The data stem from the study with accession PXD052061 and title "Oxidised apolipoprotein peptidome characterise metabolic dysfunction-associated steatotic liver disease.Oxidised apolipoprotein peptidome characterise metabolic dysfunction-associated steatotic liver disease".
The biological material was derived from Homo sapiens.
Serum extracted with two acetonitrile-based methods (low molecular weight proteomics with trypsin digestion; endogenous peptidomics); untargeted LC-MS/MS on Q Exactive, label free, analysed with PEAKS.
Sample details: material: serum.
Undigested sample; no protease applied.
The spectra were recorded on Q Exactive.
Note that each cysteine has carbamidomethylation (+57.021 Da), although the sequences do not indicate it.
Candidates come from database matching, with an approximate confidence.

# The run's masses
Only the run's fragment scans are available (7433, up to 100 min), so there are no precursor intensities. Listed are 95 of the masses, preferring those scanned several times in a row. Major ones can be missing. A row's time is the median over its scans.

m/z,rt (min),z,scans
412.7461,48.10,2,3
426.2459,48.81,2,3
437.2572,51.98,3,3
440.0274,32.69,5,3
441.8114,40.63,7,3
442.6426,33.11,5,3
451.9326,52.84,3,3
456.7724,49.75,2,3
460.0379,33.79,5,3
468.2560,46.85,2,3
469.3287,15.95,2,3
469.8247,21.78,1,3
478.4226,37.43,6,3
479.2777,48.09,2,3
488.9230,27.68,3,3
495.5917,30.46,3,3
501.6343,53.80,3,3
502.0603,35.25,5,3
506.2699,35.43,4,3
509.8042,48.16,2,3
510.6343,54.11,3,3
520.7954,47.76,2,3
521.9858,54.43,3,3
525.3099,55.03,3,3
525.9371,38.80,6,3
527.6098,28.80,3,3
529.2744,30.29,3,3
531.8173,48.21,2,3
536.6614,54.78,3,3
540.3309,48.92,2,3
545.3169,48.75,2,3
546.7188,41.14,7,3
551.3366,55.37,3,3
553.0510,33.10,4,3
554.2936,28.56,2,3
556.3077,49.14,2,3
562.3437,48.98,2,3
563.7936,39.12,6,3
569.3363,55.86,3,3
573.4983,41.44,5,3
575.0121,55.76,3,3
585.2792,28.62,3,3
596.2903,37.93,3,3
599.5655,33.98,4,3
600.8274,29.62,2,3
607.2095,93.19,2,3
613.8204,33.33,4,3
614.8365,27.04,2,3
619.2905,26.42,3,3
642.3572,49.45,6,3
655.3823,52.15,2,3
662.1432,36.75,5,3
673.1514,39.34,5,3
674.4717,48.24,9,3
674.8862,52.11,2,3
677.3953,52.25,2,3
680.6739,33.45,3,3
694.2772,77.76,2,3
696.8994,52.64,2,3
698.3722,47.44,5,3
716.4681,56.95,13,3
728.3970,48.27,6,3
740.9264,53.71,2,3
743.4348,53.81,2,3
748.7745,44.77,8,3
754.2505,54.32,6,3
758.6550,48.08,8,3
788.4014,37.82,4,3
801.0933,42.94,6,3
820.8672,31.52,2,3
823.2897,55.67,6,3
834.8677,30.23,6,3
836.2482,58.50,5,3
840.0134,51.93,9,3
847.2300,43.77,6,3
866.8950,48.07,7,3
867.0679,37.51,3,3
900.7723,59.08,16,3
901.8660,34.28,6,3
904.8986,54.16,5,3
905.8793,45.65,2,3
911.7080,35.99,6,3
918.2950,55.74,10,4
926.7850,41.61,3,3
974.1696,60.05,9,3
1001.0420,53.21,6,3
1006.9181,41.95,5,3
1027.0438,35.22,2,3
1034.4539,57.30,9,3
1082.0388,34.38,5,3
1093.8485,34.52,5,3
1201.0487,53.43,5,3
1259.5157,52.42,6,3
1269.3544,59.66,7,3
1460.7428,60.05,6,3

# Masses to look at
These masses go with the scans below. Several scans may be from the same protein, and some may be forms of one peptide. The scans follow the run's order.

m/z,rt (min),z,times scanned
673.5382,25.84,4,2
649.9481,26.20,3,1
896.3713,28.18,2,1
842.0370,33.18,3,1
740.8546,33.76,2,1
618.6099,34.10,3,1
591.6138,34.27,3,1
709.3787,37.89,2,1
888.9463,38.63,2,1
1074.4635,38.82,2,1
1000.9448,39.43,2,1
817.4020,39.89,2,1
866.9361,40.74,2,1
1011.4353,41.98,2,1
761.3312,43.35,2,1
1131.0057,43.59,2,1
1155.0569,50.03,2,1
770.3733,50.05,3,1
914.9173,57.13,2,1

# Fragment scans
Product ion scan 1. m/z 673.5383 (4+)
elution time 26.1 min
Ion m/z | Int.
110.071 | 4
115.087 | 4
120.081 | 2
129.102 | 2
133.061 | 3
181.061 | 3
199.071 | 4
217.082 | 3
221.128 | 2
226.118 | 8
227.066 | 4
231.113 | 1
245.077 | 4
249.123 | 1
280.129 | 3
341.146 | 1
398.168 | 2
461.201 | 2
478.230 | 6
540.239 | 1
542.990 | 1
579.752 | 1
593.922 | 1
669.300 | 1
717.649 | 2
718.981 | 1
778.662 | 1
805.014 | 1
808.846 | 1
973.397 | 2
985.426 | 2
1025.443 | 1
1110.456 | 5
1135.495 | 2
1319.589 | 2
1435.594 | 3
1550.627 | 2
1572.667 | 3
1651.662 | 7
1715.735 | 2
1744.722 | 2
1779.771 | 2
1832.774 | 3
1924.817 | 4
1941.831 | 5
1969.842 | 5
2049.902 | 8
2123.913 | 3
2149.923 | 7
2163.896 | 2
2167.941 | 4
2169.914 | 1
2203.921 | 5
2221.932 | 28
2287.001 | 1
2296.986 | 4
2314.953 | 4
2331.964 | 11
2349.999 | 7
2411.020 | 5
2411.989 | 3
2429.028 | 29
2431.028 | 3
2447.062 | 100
Sequence: EDPQGDAAQKTDTSHHDQDHPTFN
Confidence in the match: 99%
Next best: n/a
Annotated peaks: 133.061 is y1, 280.129 is y2, 478.230 is y4, 973.397 is y8, 1110.456 is y9, 1435.594 is y12, 1550.627 is y13, 1651.662 is y14, 1779.771 is y15, 593.922 is y15^3+, 2049.902 is y18, 1025.443 is y18^2+, 2221.932 is y20, 2349.999 is y21, 2447.062 is y22, 245.077 is b2, 2411.989 is b22, 461.201 is y4-NH3, 2203.921 is y20-H2O, 2331.964 is y21-H2O, 2429.028 is y22-H2O, 227.066 is b2-H2O, 217.082 is a2, 221.128 is internal TF-CO, 226.118 is internal PQ, 231.113 is internal TF-H2O, 249.123 is internal TF, 341.146 is internal DPQ, 398.168 is internal DPQG, 540.239 is internal PQGDAA, 110.071 is imm H, 120.081 is imm F

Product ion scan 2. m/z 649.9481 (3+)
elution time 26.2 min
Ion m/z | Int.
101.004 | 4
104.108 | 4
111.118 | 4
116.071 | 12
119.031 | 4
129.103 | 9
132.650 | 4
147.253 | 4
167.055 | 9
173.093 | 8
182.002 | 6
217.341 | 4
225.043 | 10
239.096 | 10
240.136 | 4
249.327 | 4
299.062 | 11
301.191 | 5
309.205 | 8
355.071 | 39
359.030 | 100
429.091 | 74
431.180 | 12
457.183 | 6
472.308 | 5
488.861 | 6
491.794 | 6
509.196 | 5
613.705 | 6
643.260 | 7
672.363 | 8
Sequence: RCNPDSNSANCLEEKGP
Confidence in the match: 90%
Next best: n/a
Annotated peaks: 116.071 is y1, 173.093 is y2, 301.191 is y3, 672.363 is y6, 431.180 is b3, 643.260 is b5, 457.183 is b8-H2O^2+

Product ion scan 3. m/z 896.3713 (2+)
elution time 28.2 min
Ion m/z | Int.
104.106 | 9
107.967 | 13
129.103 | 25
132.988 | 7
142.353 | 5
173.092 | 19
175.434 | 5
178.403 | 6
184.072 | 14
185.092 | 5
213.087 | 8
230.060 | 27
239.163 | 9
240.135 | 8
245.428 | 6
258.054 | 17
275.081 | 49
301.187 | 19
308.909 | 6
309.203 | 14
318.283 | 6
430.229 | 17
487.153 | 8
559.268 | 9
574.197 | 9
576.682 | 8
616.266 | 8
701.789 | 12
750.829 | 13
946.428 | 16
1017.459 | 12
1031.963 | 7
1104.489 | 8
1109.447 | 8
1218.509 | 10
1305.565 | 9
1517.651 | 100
Compared with scan 2, this peptide measures about 156.09 Da lighter. Recurring here: scan 2's y2 and y3. Shifted by that mass: scan 2's b3 to 275.081 (b2 here).
Sequence: CNPDSNSANCLEEKGP
Confidence in the match: 99%
Next best: n/a
Annotated peaks: 173.092 is y2, 301.187 is y3, 430.229 is y4, 559.268 is y5, 946.428 is y8, 1017.459 is y9, 1104.489 is y10, 1305.565 is y12, 1517.651 is y14, 275.081 is b2, 487.153 is b4, 574.197 is b5, 701.789 is y13-H2O^2+, 750.829 is y14-NH3^2+, 258.054 is b2-NH3, 185.092 is internal PD-CO, 213.087 is internal PD

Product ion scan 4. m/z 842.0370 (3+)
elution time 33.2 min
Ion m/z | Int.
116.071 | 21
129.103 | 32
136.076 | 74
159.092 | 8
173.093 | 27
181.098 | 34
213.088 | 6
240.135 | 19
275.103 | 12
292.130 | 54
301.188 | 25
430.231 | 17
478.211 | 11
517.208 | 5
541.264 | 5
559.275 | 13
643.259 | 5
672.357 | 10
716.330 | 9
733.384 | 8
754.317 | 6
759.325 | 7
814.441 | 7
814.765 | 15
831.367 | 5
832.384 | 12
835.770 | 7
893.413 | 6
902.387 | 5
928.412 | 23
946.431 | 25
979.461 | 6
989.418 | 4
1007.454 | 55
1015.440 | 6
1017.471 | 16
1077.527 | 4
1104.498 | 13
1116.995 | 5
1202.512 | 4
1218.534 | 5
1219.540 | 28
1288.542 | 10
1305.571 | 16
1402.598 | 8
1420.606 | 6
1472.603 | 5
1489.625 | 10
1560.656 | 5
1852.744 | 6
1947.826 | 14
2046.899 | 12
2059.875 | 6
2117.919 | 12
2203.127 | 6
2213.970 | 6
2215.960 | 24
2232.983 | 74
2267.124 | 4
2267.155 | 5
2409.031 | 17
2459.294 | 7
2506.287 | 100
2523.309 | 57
Compared with scan 2, the neutral mass is about 576.27 Da heavier. Shared peaks include scan 2's y1, y2, y3 and y6. Moved by the same mass: scan 2's b3 to 1007.454 (b7 here), b5 to 1219.540 (b9 here).
Sequence: YQWVRCNPDSNSANCLEEKGP
Confidence in the match: 99%
Next best: n/a
Annotated peaks: 116.071 is y1, 173.093 is y2, 301.188 is y3, 430.231 is y4, 559.275 is y5, 672.357 is y6, 832.384 is y7, 946.431 is y8, 1017.471 is y9, 1218.534 is y11, 1305.571 is y12, 759.325 is y14^2+, 1947.826 is y17, 2046.899 is y18, 2232.983 is y19, 1116.995 is y19^2+, 292.130 is b2, 478.211 is b3, 733.384 is b5, 893.413 is b6, 1007.454 is b7, 1104.498 is b8, 1219.540 is b9, 1420.606 is b11, 754.317 is b12^2+, 1852.744 is b15, 2409.031 is b20, 541.264 is y5-H2O, 928.412 is y8-H2O, 1015.440 is y18-NH3^2+, 2215.960 is y19-NH3, 275.103 is b2-NH3, 1202.512 is b9-NH3, 1288.542 is b10-H2O, 1402.598 is b11-H2O, 1489.625 is b12-H2O, 1560.656 is b13-H2O, 979.461 is a7, 213.088 is internal PD, 517.208 is internal NCLE, 136.076 is imm Y, 159.092 is imm W

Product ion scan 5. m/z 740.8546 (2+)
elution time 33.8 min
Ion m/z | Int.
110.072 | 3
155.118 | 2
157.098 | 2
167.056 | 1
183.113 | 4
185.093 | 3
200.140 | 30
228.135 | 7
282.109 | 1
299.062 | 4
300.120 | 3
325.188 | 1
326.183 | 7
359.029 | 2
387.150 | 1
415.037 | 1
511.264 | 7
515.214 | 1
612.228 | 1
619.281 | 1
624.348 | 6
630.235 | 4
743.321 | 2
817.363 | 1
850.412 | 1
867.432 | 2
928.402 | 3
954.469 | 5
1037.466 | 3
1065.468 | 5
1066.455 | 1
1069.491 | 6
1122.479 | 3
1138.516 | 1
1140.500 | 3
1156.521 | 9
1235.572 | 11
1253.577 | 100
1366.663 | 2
Sequence: NLPSDSQDLGQHGL
Confidence in the match: 99%
Next best: n/a
Annotated peaks: 326.183 is y3, 511.264 is y5, 624.348 is y6, 867.432 is y8, 954.469 is y9, 1069.491 is y10, 1156.521 is y11, 1253.577 is y12, 1366.663 is y13, 228.135 is b2, 325.188 is b3, 850.412 is y8-NH3, 1235.572 is y12-H2O, 200.140 is a2, 157.098 is internal PS-CO, 185.093 is internal PS, 282.109 is internal PSD-H2O, 300.120 is internal PSD, 387.150 is internal PSDS, 515.214 is internal PSDSQ, 630.235 is internal PSDSQD, 110.072 is imm H

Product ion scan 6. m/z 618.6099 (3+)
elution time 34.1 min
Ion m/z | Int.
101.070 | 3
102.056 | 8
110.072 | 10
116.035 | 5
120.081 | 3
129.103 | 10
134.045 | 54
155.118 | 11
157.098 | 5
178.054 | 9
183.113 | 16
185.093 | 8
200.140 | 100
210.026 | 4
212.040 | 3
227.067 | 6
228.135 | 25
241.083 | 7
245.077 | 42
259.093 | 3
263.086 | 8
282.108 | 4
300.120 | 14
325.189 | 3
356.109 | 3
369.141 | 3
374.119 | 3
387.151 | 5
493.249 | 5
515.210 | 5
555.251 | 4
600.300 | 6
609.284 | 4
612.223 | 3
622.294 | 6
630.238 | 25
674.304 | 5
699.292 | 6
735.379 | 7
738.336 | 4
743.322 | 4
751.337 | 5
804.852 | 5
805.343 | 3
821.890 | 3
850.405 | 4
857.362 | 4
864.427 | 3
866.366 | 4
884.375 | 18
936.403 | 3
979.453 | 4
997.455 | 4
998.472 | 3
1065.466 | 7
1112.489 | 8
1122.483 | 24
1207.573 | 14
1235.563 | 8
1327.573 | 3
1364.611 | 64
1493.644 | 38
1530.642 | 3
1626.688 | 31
Relative to scan 5, the neutral mass is about 373.11 Da heavier. Recurring here: scan 5's b2 and b3. Shifted by that mass: scan 5's y3 to 699.292 (y6 here), y5 to 884.375 (y8 here), y6 to 997.455 (y9 here), y9 to 1327.573 (y12 here), y12 to 1626.688 (y15 here).
Sequence: NLPSDSQDLGQHGLEED
Confidence in the match: 99%
Next best: n/a
Annotated peaks: 134.045 is y1, 263.086 is y2, 699.292 is y6, 884.375 is y8, 997.455 is y9, 1112.489 is y10, 1327.573 is y12, 1626.688 is y15, 228.135 is b2, 325.189 is b3, 857.362 is b8, 116.035 is y1-H2O, 245.077 is y2-H2O, 374.119 is y3-H2O, 866.366 is y8-H2O, 979.453 is y9-H2O, 804.852 is y15-H2O^2+, 805.343 is y15-NH3^2+, 200.140 is a2, 157.098 is internal PS-CO, 185.093 is internal PS, 241.083 is internal EE-H2O, 259.093 is internal EE, 282.108 is internal PSD-H2O, 300.120 is internal PSD, 387.151 is internal PSDS, 515.210 is internal PSDSQ, 630.238 is internal PSDSQD, 101.070 is imm Q, 102.056 is imm E, 110.072 is imm H

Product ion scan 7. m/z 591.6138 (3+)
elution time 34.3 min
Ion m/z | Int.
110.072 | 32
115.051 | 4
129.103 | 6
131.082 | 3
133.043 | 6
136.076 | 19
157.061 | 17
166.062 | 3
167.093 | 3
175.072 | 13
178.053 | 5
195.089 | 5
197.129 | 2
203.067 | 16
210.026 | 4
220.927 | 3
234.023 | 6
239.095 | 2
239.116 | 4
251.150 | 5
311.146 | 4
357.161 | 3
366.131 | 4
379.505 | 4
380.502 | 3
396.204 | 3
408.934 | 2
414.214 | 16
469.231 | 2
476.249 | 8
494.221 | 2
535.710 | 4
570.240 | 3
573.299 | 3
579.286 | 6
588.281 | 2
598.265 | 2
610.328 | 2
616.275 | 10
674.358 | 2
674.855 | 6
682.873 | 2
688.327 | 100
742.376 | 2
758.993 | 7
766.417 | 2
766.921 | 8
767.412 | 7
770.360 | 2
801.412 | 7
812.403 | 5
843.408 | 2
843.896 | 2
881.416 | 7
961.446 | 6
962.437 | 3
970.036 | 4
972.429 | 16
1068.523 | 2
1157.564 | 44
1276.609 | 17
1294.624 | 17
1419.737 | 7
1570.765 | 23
Sequence: SDYIHPVCLPDRETA
Confidence in the match: 99%
Next best: n/a
Annotated peaks: 476.249 is y4, 688.327 is y6, 801.412 is y7, 961.446 is y8, 1157.564 is y10, 579.286 is y10^2+, 1294.624 is y11, 1570.765 is y13, 843.408 is y14^2+, 203.067 is b2, 366.131 is b3, 616.275 is b5, 812.403 is b7, 972.429 is b8, 1276.609 is y11-H2O, 598.265 is b5-H2O, 175.072 is a2, 588.281 is a5, 197.129 is internal PV, 251.150 is internal IH, 357.161 is internal PVC, 414.214 is internal YIH, 494.221 is internal HPVC, 110.072 is imm H, 133.043 is imm C(cam), 136.076 is imm Y

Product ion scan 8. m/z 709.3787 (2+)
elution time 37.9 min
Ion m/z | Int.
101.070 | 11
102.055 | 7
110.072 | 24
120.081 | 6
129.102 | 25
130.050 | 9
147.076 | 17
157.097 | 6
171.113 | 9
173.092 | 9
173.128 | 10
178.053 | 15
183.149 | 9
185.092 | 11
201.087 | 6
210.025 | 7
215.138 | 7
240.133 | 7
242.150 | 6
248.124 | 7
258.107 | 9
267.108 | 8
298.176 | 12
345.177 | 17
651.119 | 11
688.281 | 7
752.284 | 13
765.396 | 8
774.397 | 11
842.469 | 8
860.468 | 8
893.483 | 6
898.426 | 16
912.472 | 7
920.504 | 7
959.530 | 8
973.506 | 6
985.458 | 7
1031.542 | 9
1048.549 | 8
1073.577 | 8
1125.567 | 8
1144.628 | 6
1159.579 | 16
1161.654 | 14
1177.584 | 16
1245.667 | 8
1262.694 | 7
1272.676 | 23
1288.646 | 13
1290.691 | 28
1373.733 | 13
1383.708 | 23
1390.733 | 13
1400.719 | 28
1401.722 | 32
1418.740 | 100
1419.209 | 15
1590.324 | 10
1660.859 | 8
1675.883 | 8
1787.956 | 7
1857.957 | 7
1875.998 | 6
Sequence: SPLFMGKVVNPTQ
Confidence in the match: 99%
Next best: n/a
Annotated peaks: 147.076 is y1, 248.124 is y2, 345.177 is y3, 842.469 is y8, 973.506 is y9, 185.092 is b2, 298.176 is b3, 860.468 is b8, 959.530 is b9, 1073.577 is b10, 130.050 is y1-NH3, 157.097 is a2, 101.070 is imm Q, 120.081 is imm F

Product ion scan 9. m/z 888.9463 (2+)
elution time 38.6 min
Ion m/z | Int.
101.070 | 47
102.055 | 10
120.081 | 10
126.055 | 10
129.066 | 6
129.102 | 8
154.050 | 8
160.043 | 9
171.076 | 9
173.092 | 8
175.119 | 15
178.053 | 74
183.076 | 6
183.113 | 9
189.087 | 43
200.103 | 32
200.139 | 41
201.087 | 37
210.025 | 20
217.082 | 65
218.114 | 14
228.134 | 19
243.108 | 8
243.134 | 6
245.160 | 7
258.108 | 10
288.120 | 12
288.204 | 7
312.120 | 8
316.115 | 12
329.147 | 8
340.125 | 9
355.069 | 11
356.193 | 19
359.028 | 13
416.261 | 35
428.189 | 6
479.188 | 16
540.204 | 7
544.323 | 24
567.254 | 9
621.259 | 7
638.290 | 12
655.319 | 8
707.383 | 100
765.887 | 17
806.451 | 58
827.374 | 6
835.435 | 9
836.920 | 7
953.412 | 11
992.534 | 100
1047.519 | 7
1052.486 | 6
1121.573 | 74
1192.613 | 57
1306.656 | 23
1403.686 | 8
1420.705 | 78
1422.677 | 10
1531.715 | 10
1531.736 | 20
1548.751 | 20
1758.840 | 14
Sequence: none found

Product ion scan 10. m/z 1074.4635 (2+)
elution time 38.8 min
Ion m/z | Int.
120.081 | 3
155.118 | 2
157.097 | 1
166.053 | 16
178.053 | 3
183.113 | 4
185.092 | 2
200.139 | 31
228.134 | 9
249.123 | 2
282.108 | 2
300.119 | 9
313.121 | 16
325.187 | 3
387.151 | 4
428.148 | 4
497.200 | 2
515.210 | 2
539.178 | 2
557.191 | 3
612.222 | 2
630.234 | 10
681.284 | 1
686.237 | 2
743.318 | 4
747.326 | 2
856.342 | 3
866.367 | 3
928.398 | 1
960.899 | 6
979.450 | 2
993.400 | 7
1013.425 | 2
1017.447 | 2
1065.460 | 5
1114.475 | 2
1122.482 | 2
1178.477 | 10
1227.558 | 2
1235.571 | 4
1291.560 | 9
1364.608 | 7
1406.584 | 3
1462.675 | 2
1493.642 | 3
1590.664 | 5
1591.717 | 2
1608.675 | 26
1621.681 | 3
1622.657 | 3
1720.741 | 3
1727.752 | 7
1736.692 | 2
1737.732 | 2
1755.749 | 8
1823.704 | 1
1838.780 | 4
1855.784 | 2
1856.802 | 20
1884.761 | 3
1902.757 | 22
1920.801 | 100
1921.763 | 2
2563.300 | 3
Relative to scan 6, the neutral mass is about 294.10 Da heavier. Shared peaks include that scan's b2 and b3. Shifted by that mass: scan 6's y1 to 428.148 (y3 here), y2 to 557.191 (y4 here), y6 to 993.400 (y8 here), y8 to 1178.477 (y10 here), y9 to 1291.560 (y11 here).
Sequence: NLPSDSQDLGQHGLEEDFM(ox)
Confidence in the match: 99%
Next best: n/a
Annotated peaks: 166.053 is y1, 313.121 is y2, 428.148 is y3, 557.191 is y4, 686.237 is y5, 856.342 is y7, 993.400 is y8, 1178.477 is y10, 1291.560 is y11, 1406.584 is y12, 1621.681 is y14, 1736.692 is y15, 1920.801 is y17, 960.899 is y17^2+, 1017.447 is y18^2+, 228.134 is b2, 325.187 is b3, 1462.675 is b14, 1591.717 is b15, 249.123 is y2-CH4SO, 539.178 is y4-H2O, 1114.475 is y10-CH4SO, 1227.558 is y11-CH4SO, 1856.802 is y17-CH4SO, 1902.757 is y17-H2O, 200.139 is a2, 1065.460 is precursor-H2O^2+, 157.097 is internal PS-CO, 185.092 is internal PS, 282.108 is internal PSD-H2O, 300.119 is internal PSD, 387.151 is internal PSDS, 515.210 is internal PSDSQ, 630.234 is internal PSDSQD, 120.081 is imm F

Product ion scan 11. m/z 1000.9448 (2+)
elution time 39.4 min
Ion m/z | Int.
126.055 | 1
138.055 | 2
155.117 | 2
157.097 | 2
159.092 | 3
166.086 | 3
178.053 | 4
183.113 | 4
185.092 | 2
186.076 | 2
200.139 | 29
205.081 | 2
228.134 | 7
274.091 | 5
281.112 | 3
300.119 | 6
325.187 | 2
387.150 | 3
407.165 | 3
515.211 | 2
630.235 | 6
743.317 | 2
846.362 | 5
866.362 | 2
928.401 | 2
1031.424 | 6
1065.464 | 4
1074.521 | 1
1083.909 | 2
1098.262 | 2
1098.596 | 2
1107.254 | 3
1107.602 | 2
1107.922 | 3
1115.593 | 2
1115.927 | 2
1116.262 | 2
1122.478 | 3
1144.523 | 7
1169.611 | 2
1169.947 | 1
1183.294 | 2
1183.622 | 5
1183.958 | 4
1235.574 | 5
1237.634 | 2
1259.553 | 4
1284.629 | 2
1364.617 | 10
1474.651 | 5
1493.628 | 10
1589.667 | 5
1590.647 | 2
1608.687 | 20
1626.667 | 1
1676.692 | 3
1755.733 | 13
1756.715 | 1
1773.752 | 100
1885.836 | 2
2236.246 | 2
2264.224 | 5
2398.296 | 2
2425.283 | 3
Relative to scan 6, the neutral mass is about 147.07 Da heavier. The peaks in common include that scan's b2 and b3. Moved by the same mass: that scan's y1 to 281.112 (y2 here), y6 to 846.362 (y7 here), y9 to 1144.523 (y10 here), y10 to 1259.553 (y11 here), y12 to 1474.651 (y13 here).
Sequence: NLPSDSQDLGQHGLEEDF
Confidence in the match: 99%
Next best: n/a
Annotated peaks: 166.086 is y1, 281.112 is y2, 846.362 is y7, 1144.523 is y10, 1259.553 is y11, 1474.651 is y13, 1589.667 is y14, 1676.692 is y15, 1773.752 is y16, 228.134 is b2, 325.187 is b3, 1755.733 is y16-H2O, 1756.715 is y16-NH3, 200.139 is a2, 157.097 is internal PS-CO, 185.092 is internal PS, 300.119 is internal PSD, 387.150 is internal PSDS, 515.211 is internal PSDSQ, 630.235 is internal PSDSQD

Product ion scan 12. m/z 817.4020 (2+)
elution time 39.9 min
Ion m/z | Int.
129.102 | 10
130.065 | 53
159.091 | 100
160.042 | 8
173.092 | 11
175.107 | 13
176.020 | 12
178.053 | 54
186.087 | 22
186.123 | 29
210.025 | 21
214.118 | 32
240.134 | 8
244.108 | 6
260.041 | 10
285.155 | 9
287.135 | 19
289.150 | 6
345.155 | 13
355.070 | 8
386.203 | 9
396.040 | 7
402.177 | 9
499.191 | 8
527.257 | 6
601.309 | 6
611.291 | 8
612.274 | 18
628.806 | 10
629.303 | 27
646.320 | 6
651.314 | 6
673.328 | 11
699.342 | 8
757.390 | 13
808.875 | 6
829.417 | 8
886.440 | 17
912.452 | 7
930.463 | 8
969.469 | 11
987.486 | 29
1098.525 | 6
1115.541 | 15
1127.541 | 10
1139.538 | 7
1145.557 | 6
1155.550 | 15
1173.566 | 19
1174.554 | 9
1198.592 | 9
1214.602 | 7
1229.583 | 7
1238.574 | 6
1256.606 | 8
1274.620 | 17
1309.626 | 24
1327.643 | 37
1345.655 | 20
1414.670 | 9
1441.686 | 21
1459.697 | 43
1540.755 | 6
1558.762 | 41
Sequence: TGWGNLKETWTANVG
Confidence in the match: 99%
Next best: n/a
Annotated peaks: 175.107 is y2, 289.150 is y3, 345.155 is b3, 402.177 is b4, 629.303 is b6, 886.440 is b8, 987.486 is b9, 1173.566 is b10, 1274.620 is b11, 1345.655 is b12, 673.328 is b12^2+, 1459.697 is b13, 1558.762 is b14, 499.191 is b5-NH3, 611.291 is b6-H2O, 612.274 is b6-NH3, 969.469 is b9-H2O, 1155.550 is b10-H2O, 1256.606 is b11-H2O, 628.806 is b11-H2O^2+, 1327.643 is b12-H2O, 1441.686 is b13-H2O, 1540.755 is b14-H2O, 601.309 is a6, 173.092 is internal TA, 186.087 is internal AN, 186.123 is internal NV-CO, 214.118 is internal NV, 244.108 is internal GW, 285.155 is internal GNL, 287.135 is internal TAN, 386.203 is internal TANV, 159.091 is imm W

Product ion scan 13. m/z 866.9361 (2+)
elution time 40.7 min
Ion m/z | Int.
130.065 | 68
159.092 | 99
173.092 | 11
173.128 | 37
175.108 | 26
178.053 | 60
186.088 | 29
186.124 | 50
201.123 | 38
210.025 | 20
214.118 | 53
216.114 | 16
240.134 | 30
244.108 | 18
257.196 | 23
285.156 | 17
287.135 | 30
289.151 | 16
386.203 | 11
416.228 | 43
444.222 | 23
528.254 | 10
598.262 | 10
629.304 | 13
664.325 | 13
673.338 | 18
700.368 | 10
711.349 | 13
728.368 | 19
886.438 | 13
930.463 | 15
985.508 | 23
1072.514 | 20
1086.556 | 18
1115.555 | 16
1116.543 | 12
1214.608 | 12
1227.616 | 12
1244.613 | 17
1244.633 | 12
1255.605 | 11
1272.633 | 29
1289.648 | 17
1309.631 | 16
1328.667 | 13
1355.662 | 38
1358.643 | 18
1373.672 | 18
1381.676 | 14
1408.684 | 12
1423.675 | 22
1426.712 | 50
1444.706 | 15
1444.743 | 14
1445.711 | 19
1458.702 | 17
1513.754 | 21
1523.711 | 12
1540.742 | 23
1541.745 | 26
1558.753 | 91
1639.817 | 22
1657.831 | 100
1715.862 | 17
Against scan 12, this peptide measures about 99.07 Da heavier. Shared peaks include scan 12's y2 and y3. Moved by the same mass: scan 12's b3 to 444.222 (b4 here), b6 to 728.368 (b7 here), b8 to 985.508 (b9 here), b9 to 1086.556 (b10 here), b10 to 1272.633 (b11 here).
Sequence: VTGWGNLKETWTANVG
Confidence in the match: 99%
Next best: n/a
Annotated peaks: 175.108 is y2, 289.151 is y3, 1289.648 is y12, 201.123 is b2, 444.222 is b4, 728.368 is b7, 985.508 is b9, 1086.556 is b10, 1272.633 is b11, 1373.672 is b12, 1444.706 is b13, 1558.753 is b14, 1657.831 is b15, 629.304 is y6-H2O, 1214.608 is y11-H2O, 1458.702 is y13-NH3, 240.134 is b3-H2O, 598.262 is b6-NH3, 711.349 is b7-NH3, 1255.605 is b11-NH3, 1355.662 is b12-H2O, 1426.712 is b13-H2O, 1540.742 is b14-H2O, 1541.745 is b14-NH3, 1639.817 is b15-H2O, 173.128 is a2, 416.228 is a4, 1244.633 is a11, 173.092 is internal TA, 186.088 is internal AN, 186.124 is internal NV-CO, 214.118 is internal NV, 216.114 is internal GW-CO, 244.108 is internal GW, 285.156 is internal GNL, 287.135 is internal TAN, 386.203 is internal TANV, 159.092 is imm W, 1445.711 is b13 isotope

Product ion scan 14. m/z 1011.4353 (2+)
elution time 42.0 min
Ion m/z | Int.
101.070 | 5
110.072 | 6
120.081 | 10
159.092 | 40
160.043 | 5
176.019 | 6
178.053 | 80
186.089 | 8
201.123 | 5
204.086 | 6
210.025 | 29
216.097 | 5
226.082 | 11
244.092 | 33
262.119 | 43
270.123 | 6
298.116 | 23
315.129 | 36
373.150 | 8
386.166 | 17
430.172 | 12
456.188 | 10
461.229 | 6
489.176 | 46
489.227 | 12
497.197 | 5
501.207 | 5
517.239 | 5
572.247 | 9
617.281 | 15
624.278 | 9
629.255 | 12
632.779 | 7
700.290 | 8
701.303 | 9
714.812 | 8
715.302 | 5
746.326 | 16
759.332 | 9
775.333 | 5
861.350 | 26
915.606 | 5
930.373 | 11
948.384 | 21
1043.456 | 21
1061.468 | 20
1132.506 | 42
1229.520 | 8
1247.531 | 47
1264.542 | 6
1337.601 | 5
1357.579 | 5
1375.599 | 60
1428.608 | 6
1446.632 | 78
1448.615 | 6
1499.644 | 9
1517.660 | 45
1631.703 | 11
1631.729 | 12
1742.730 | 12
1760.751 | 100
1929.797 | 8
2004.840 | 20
Sequence: FFGHGAEDSLADQAANEWG
Confidence in the match: 99%
Next best: n/a
Annotated peaks: 262.119 is y2, 775.333 is y7, 489.227 is b4, 617.281 is b6, 746.326 is b7, 861.350 is b8, 948.384 is b9, 1061.468 is b10, 1132.506 is b11, 1247.531 is b12, 624.278 is b12^2+, 1375.599 is b13, 1446.632 is b14, 1517.660 is b15, 759.332 is b15^2+, 1631.703 is b16, 1760.751 is b17, 373.150 is y3-H2O, 930.373 is b9-H2O, 1043.456 is b10-H2O, 1229.520 is b12-H2O, 1357.579 is b13-H2O, 1428.608 is b14-H2O, 714.812 is b14-H2O^2+, 715.302 is b14-NH3^2+, 1499.644 is b15-H2O, 1742.730 is b17-H2O, 1929.797 is b18-NH3, 461.229 is a4, 186.089 is internal AN, 201.123 is internal SL, 216.097 is internal DQ-CO, 244.092 is internal DQ, 315.129 is internal ADQ, 386.166 is internal ADQA, 430.172 is internal NEW, 501.207 is internal ANEW, 101.070 is imm Q, 110.072 is imm H, 120.081 is imm F, 159.092 is imm W

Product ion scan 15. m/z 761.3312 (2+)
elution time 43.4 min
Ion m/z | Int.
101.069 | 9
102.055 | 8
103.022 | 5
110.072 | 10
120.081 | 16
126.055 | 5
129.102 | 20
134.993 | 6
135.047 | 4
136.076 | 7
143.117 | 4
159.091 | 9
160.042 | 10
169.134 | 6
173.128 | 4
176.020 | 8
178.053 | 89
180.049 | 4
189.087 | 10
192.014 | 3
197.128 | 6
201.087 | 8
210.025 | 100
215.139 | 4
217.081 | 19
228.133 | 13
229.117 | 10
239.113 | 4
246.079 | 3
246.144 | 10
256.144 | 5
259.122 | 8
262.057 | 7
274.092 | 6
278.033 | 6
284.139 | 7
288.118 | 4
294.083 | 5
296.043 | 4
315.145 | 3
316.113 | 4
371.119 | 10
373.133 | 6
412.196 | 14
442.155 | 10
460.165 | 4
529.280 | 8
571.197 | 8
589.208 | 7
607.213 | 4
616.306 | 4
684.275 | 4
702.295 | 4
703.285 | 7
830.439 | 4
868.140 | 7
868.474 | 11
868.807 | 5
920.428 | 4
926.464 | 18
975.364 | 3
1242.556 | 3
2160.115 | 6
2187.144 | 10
Sequence: EGSDAEIGM(ox)SPWQV
Confidence in the match: 90%
Next best: n/a
Annotated peaks: 246.144 is y2, 529.280 is y4, 616.306 is y5, 460.165 is b5, 589.208 is b6, 702.295 is b7, 228.133 is y2-H2O, 229.117 is y2-NH3, 371.119 is b4-H2O, 442.155 is b5-H2O, 571.197 is b6-H2O, 684.275 is b7-H2O, 975.364 is b10-H2O, 102.055 is a1, 101.069 is imm Q, 159.091 is imm W

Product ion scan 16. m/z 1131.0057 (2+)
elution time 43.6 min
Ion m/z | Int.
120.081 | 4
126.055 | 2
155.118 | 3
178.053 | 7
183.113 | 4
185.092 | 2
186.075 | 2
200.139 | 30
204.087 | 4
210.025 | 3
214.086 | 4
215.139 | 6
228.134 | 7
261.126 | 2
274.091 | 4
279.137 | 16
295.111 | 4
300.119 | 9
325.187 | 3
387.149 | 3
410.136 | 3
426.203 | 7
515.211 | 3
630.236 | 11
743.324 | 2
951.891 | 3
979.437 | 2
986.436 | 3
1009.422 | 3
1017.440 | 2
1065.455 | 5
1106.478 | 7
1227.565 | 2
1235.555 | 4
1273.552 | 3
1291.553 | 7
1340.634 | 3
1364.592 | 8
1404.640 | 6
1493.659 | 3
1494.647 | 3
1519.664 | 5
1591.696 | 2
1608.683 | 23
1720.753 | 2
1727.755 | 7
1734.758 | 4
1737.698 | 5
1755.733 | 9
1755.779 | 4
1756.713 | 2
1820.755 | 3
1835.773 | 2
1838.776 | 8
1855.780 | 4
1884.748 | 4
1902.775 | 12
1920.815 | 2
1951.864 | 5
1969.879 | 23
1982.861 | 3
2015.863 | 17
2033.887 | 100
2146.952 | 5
Compared with scan 10, this peptide measures about 113.08 Da heavier. The peaks in common include that scan's b2 and b3. Moved by the same mass: scan 10's y1 to 279.137 (y2 here), y2 to 426.203 (y3 here), y8 to 1106.478 (y9 here), y10 to 1291.553 (y11 here), y11 to 1404.640 (y12 here).
Sequence: NLPSDSQDLGQHGLEEDFM(ox)L
Confidence in the match: 99%
Next best: n/a
Annotated peaks: 279.137 is y2, 426.203 is y3, 1106.478 is y9, 1291.553 is y11, 1404.640 is y12, 1519.664 is y13, 1734.758 is y15, 2033.887 is y18, 1017.440 is y18^2+, 2146.952 is y19, 228.134 is b2, 325.187 is b3, 1720.753 is b16, 1835.773 is b17, 1982.861 is b18, 1065.455 is b19^2+, 215.139 is y2-CH4SO, 261.126 is y2-H2O, 1227.565 is y11-CH4SO, 1273.552 is y11-H2O, 1340.634 is y12-CH4SO, 1969.879 is y18-CH4SO, 2015.863 is y18-H2O, 200.139 is a2, 185.092 is internal PS, 295.111 is internal FM(ox), 300.119 is internal PSD, 387.149 is internal PSDS, 410.136 is internal DFM(ox), 515.211 is internal PSDSQ, 630.236 is internal PSDSQD, 120.081 is imm F

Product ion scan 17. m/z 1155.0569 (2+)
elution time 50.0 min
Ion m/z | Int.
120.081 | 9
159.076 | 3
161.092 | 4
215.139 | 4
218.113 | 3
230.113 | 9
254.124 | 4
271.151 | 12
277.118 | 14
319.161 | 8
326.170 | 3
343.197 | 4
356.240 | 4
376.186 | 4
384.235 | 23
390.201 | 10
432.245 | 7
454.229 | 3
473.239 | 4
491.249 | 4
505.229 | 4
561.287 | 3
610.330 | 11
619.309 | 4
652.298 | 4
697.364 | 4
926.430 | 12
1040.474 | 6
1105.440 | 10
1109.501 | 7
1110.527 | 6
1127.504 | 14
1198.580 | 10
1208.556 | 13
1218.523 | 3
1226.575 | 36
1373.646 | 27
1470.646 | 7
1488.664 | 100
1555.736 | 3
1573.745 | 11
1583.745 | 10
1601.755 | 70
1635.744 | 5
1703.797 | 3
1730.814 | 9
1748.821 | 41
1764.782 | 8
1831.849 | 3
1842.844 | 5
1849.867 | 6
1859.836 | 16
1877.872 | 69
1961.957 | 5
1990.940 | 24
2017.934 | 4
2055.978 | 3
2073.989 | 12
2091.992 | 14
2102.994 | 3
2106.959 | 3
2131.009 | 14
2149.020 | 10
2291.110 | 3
Sequence: NRIPESGGDNSVFDIFELTGAA
Confidence in the match: 98%
Next best: n/a
Annotated peaks: 161.092 is y2, 218.113 is y3, 319.161 is y4, 432.245 is y5, 561.287 is y6, 1555.736 is y15, 271.151 is b2, 384.235 is b3, 610.330 is b5, 697.364 is b6, 926.430 is b9, 1040.474 is b10, 1127.504 is b11, 1226.575 is b12, 1373.646 is b13, 1488.664 is b14, 1601.755 is b15, 1748.821 is b16, 1877.872 is b17, 1990.940 is b18, 2091.992 is b19, 2149.020 is b20, 1110.527 is b21^2+, 254.124 is b2-NH3, 1109.501 is b11-H2O, 1208.556 is b12-H2O, 1470.646 is b14-H2O, 1583.745 is b15-H2O, 1730.814 is b16-H2O, 2073.989 is b19-H2O, 2131.009 is b20-H2O, 356.240 is a3, 1198.580 is a12, 1849.867 is a17, 159.076 is internal TG, 215.139 is internal LT, 230.113 is internal TGA, 277.118 is internal FE, 343.197 is internal LTGA, 376.186 is internal FDI, 390.201 is internal IFE, 491.249 is internal FELT, 505.229 is internal DIFE, 120.081 is imm F

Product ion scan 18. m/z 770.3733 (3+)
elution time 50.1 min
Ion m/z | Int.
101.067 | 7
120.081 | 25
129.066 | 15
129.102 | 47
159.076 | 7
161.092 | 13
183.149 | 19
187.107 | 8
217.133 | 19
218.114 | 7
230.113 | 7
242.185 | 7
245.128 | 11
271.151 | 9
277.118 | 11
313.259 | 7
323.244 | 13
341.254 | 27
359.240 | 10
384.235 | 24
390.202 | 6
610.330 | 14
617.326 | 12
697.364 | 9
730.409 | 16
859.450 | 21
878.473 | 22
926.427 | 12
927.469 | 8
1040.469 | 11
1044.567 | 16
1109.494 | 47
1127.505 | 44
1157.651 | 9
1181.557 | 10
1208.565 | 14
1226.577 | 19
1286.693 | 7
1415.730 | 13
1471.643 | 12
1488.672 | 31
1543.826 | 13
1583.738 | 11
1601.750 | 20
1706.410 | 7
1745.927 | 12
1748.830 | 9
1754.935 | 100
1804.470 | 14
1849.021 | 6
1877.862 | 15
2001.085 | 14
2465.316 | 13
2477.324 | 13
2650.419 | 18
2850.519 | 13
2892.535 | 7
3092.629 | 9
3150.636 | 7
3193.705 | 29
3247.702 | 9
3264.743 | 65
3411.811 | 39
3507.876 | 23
Same neutral mass as scan 17, in a different charge state and at about the same time. The peaks in common include that scan's b11, b12, b14, b15, b16, b17, y2 and y3.
Sequence: NRIPESGGDNSVFDIFELTGAA
Confidence in the match: 99%
Next best: n/a
Annotated peaks: 161.092 is y2, 218.114 is y3, 271.151 is b2, 384.235 is b3, 610.330 is b5, 697.364 is b6, 926.427 is b9, 1040.469 is b10, 1127.505 is b11, 1226.577 is b12, 1488.672 is b14, 1601.750 is b15, 1748.830 is b16, 1877.862 is b17, 1109.494 is b11-H2O, 1208.565 is b12-H2O, 1471.643 is b14-NH3, 1583.738 is b15-H2O, 230.113 is internal TGA, 390.202 is internal IFE, 120.081 is imm F

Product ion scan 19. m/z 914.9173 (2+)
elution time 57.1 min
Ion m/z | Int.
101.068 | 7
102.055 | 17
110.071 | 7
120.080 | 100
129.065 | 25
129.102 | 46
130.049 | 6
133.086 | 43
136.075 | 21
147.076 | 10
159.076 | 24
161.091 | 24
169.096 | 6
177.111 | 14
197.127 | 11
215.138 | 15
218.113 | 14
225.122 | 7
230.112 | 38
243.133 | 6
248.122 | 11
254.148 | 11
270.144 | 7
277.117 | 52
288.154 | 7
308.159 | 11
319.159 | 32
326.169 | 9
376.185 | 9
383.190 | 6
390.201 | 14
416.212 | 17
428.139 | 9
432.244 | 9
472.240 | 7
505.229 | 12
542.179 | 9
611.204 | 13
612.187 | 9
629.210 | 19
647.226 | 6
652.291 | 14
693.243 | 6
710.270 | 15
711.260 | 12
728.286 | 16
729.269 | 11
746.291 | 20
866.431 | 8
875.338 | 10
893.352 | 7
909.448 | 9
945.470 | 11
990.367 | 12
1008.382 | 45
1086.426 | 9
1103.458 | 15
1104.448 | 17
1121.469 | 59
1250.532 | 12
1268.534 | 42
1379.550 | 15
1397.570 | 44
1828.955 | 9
Against scan 18, the neutral mass is about 480.28 Da lighter. The peaks in common include that scan's y2 and y3. Moved by the same mass: scan 18's b11 to 647.226 (b7 here), b12 to 746.291 (b8 here), b14 to 1008.382 (b10 here), b15 to 1121.469 (b11 here), b16 to 1268.534 (b12 here).
Sequence: ESGGDNSVFDIFELTGAA
Confidence in the match: 99%
Next best: n/a
Annotated peaks: 161.091 is y2, 218.113 is y3, 319.159 is y4, 432.244 is y5, 647.226 is b7, 746.291 is b8, 893.352 is b9, 1008.382 is b10, 1121.469 is b11, 1268.534 is b12, 1397.570 is b13, 428.139 is b5-H2O, 542.179 is b6-H2O, 629.210 is b7-H2O, 728.286 is b8-H2O, 729.269 is b8-NH3, 875.338 is b9-H2O, 990.367 is b10-H2O, 1103.458 is b11-H2O, 1104.448 is b11-NH3, 1250.532 is b12-H2O, 102.055 is a1, 129.065 is internal GA, 159.076 is internal TG, 197.127 is internal LT-H2O, 215.138 is internal LT, 225.122 is internal EL-H2O, 230.112 is internal TGA, 243.133 is internal EL, 277.117 is internal FE, 376.185 is internal FDI, 390.201 is internal IFE, 505.229 is internal DIFE, 120.080 is imm F

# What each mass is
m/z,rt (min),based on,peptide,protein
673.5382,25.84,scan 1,EDPQGDAAQKTDTSHHDQDHPTFN,SERPINA1
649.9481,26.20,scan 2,RCNPDSNSANCLEEKGP,SRGN
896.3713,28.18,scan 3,CNPDSNSANCLEEKGP,SRGN
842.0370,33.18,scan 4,YQWVRCNPDSNSANCLEEKGP,SRGN
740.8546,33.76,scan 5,NLPSDSQDLGQHGL,SRGN
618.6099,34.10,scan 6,NLPSDSQDLGQHGLEED,SRGN
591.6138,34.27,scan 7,SDYIHPVCLPDRETA,F2
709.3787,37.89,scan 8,SPLFMGKVVNPTQ,SERPINA1
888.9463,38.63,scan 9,unassigned,-
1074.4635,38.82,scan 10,NLPSDSQDLGQHGLEEDFM(ox),SRGN
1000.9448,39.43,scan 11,NLPSDSQDLGQHGLEEDF,SRGN
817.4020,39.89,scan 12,TGWGNLKETWTANVG,F2
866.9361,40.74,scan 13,VTGWGNLKETWTANVG,F2
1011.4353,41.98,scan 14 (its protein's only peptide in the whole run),FFGHGAEDSLADQAANEWG,SAA1 (rests on one peptide)
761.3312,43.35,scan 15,EGSDAEIGM(ox)SPWQV,F2
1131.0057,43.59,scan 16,NLPSDSQDLGQHGLEEDFM(ox)L,SRGN
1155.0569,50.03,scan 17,NRIPESGGDNSVFDIFELTGAA,THBS1
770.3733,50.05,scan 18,NRIPESGGDNSVFDIFELTGAA,THBS1
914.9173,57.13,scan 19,ESGGDNSVFDIFELTGAA,THBS1

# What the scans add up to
- Scans 1 and 8: 2 peptides of Alpha-1-antitrypsin (SERPINA1, P01009). These scans cover residues 25-48 and 405-417 of its 418 residues.
- Scans 2, 3, 4, 5, 6, 10, 11 and 16: 8 peptides of Serglycin (SRGN, P10124). These scans cover residues 35-55 and 139-158 of its 158 residues.
- Scans 7, 12, 13 and 15: 4 peptides of Prothrombin (F2, P00734). These scans cover residues 366-379, 475-489 and 501-516 of its 622 residues.
- Scans 17, 18 and 19: 2 peptides of Thrombospondin-1 (THBS1, P07996). These scans cover residues 19-40 of its 1170 residues.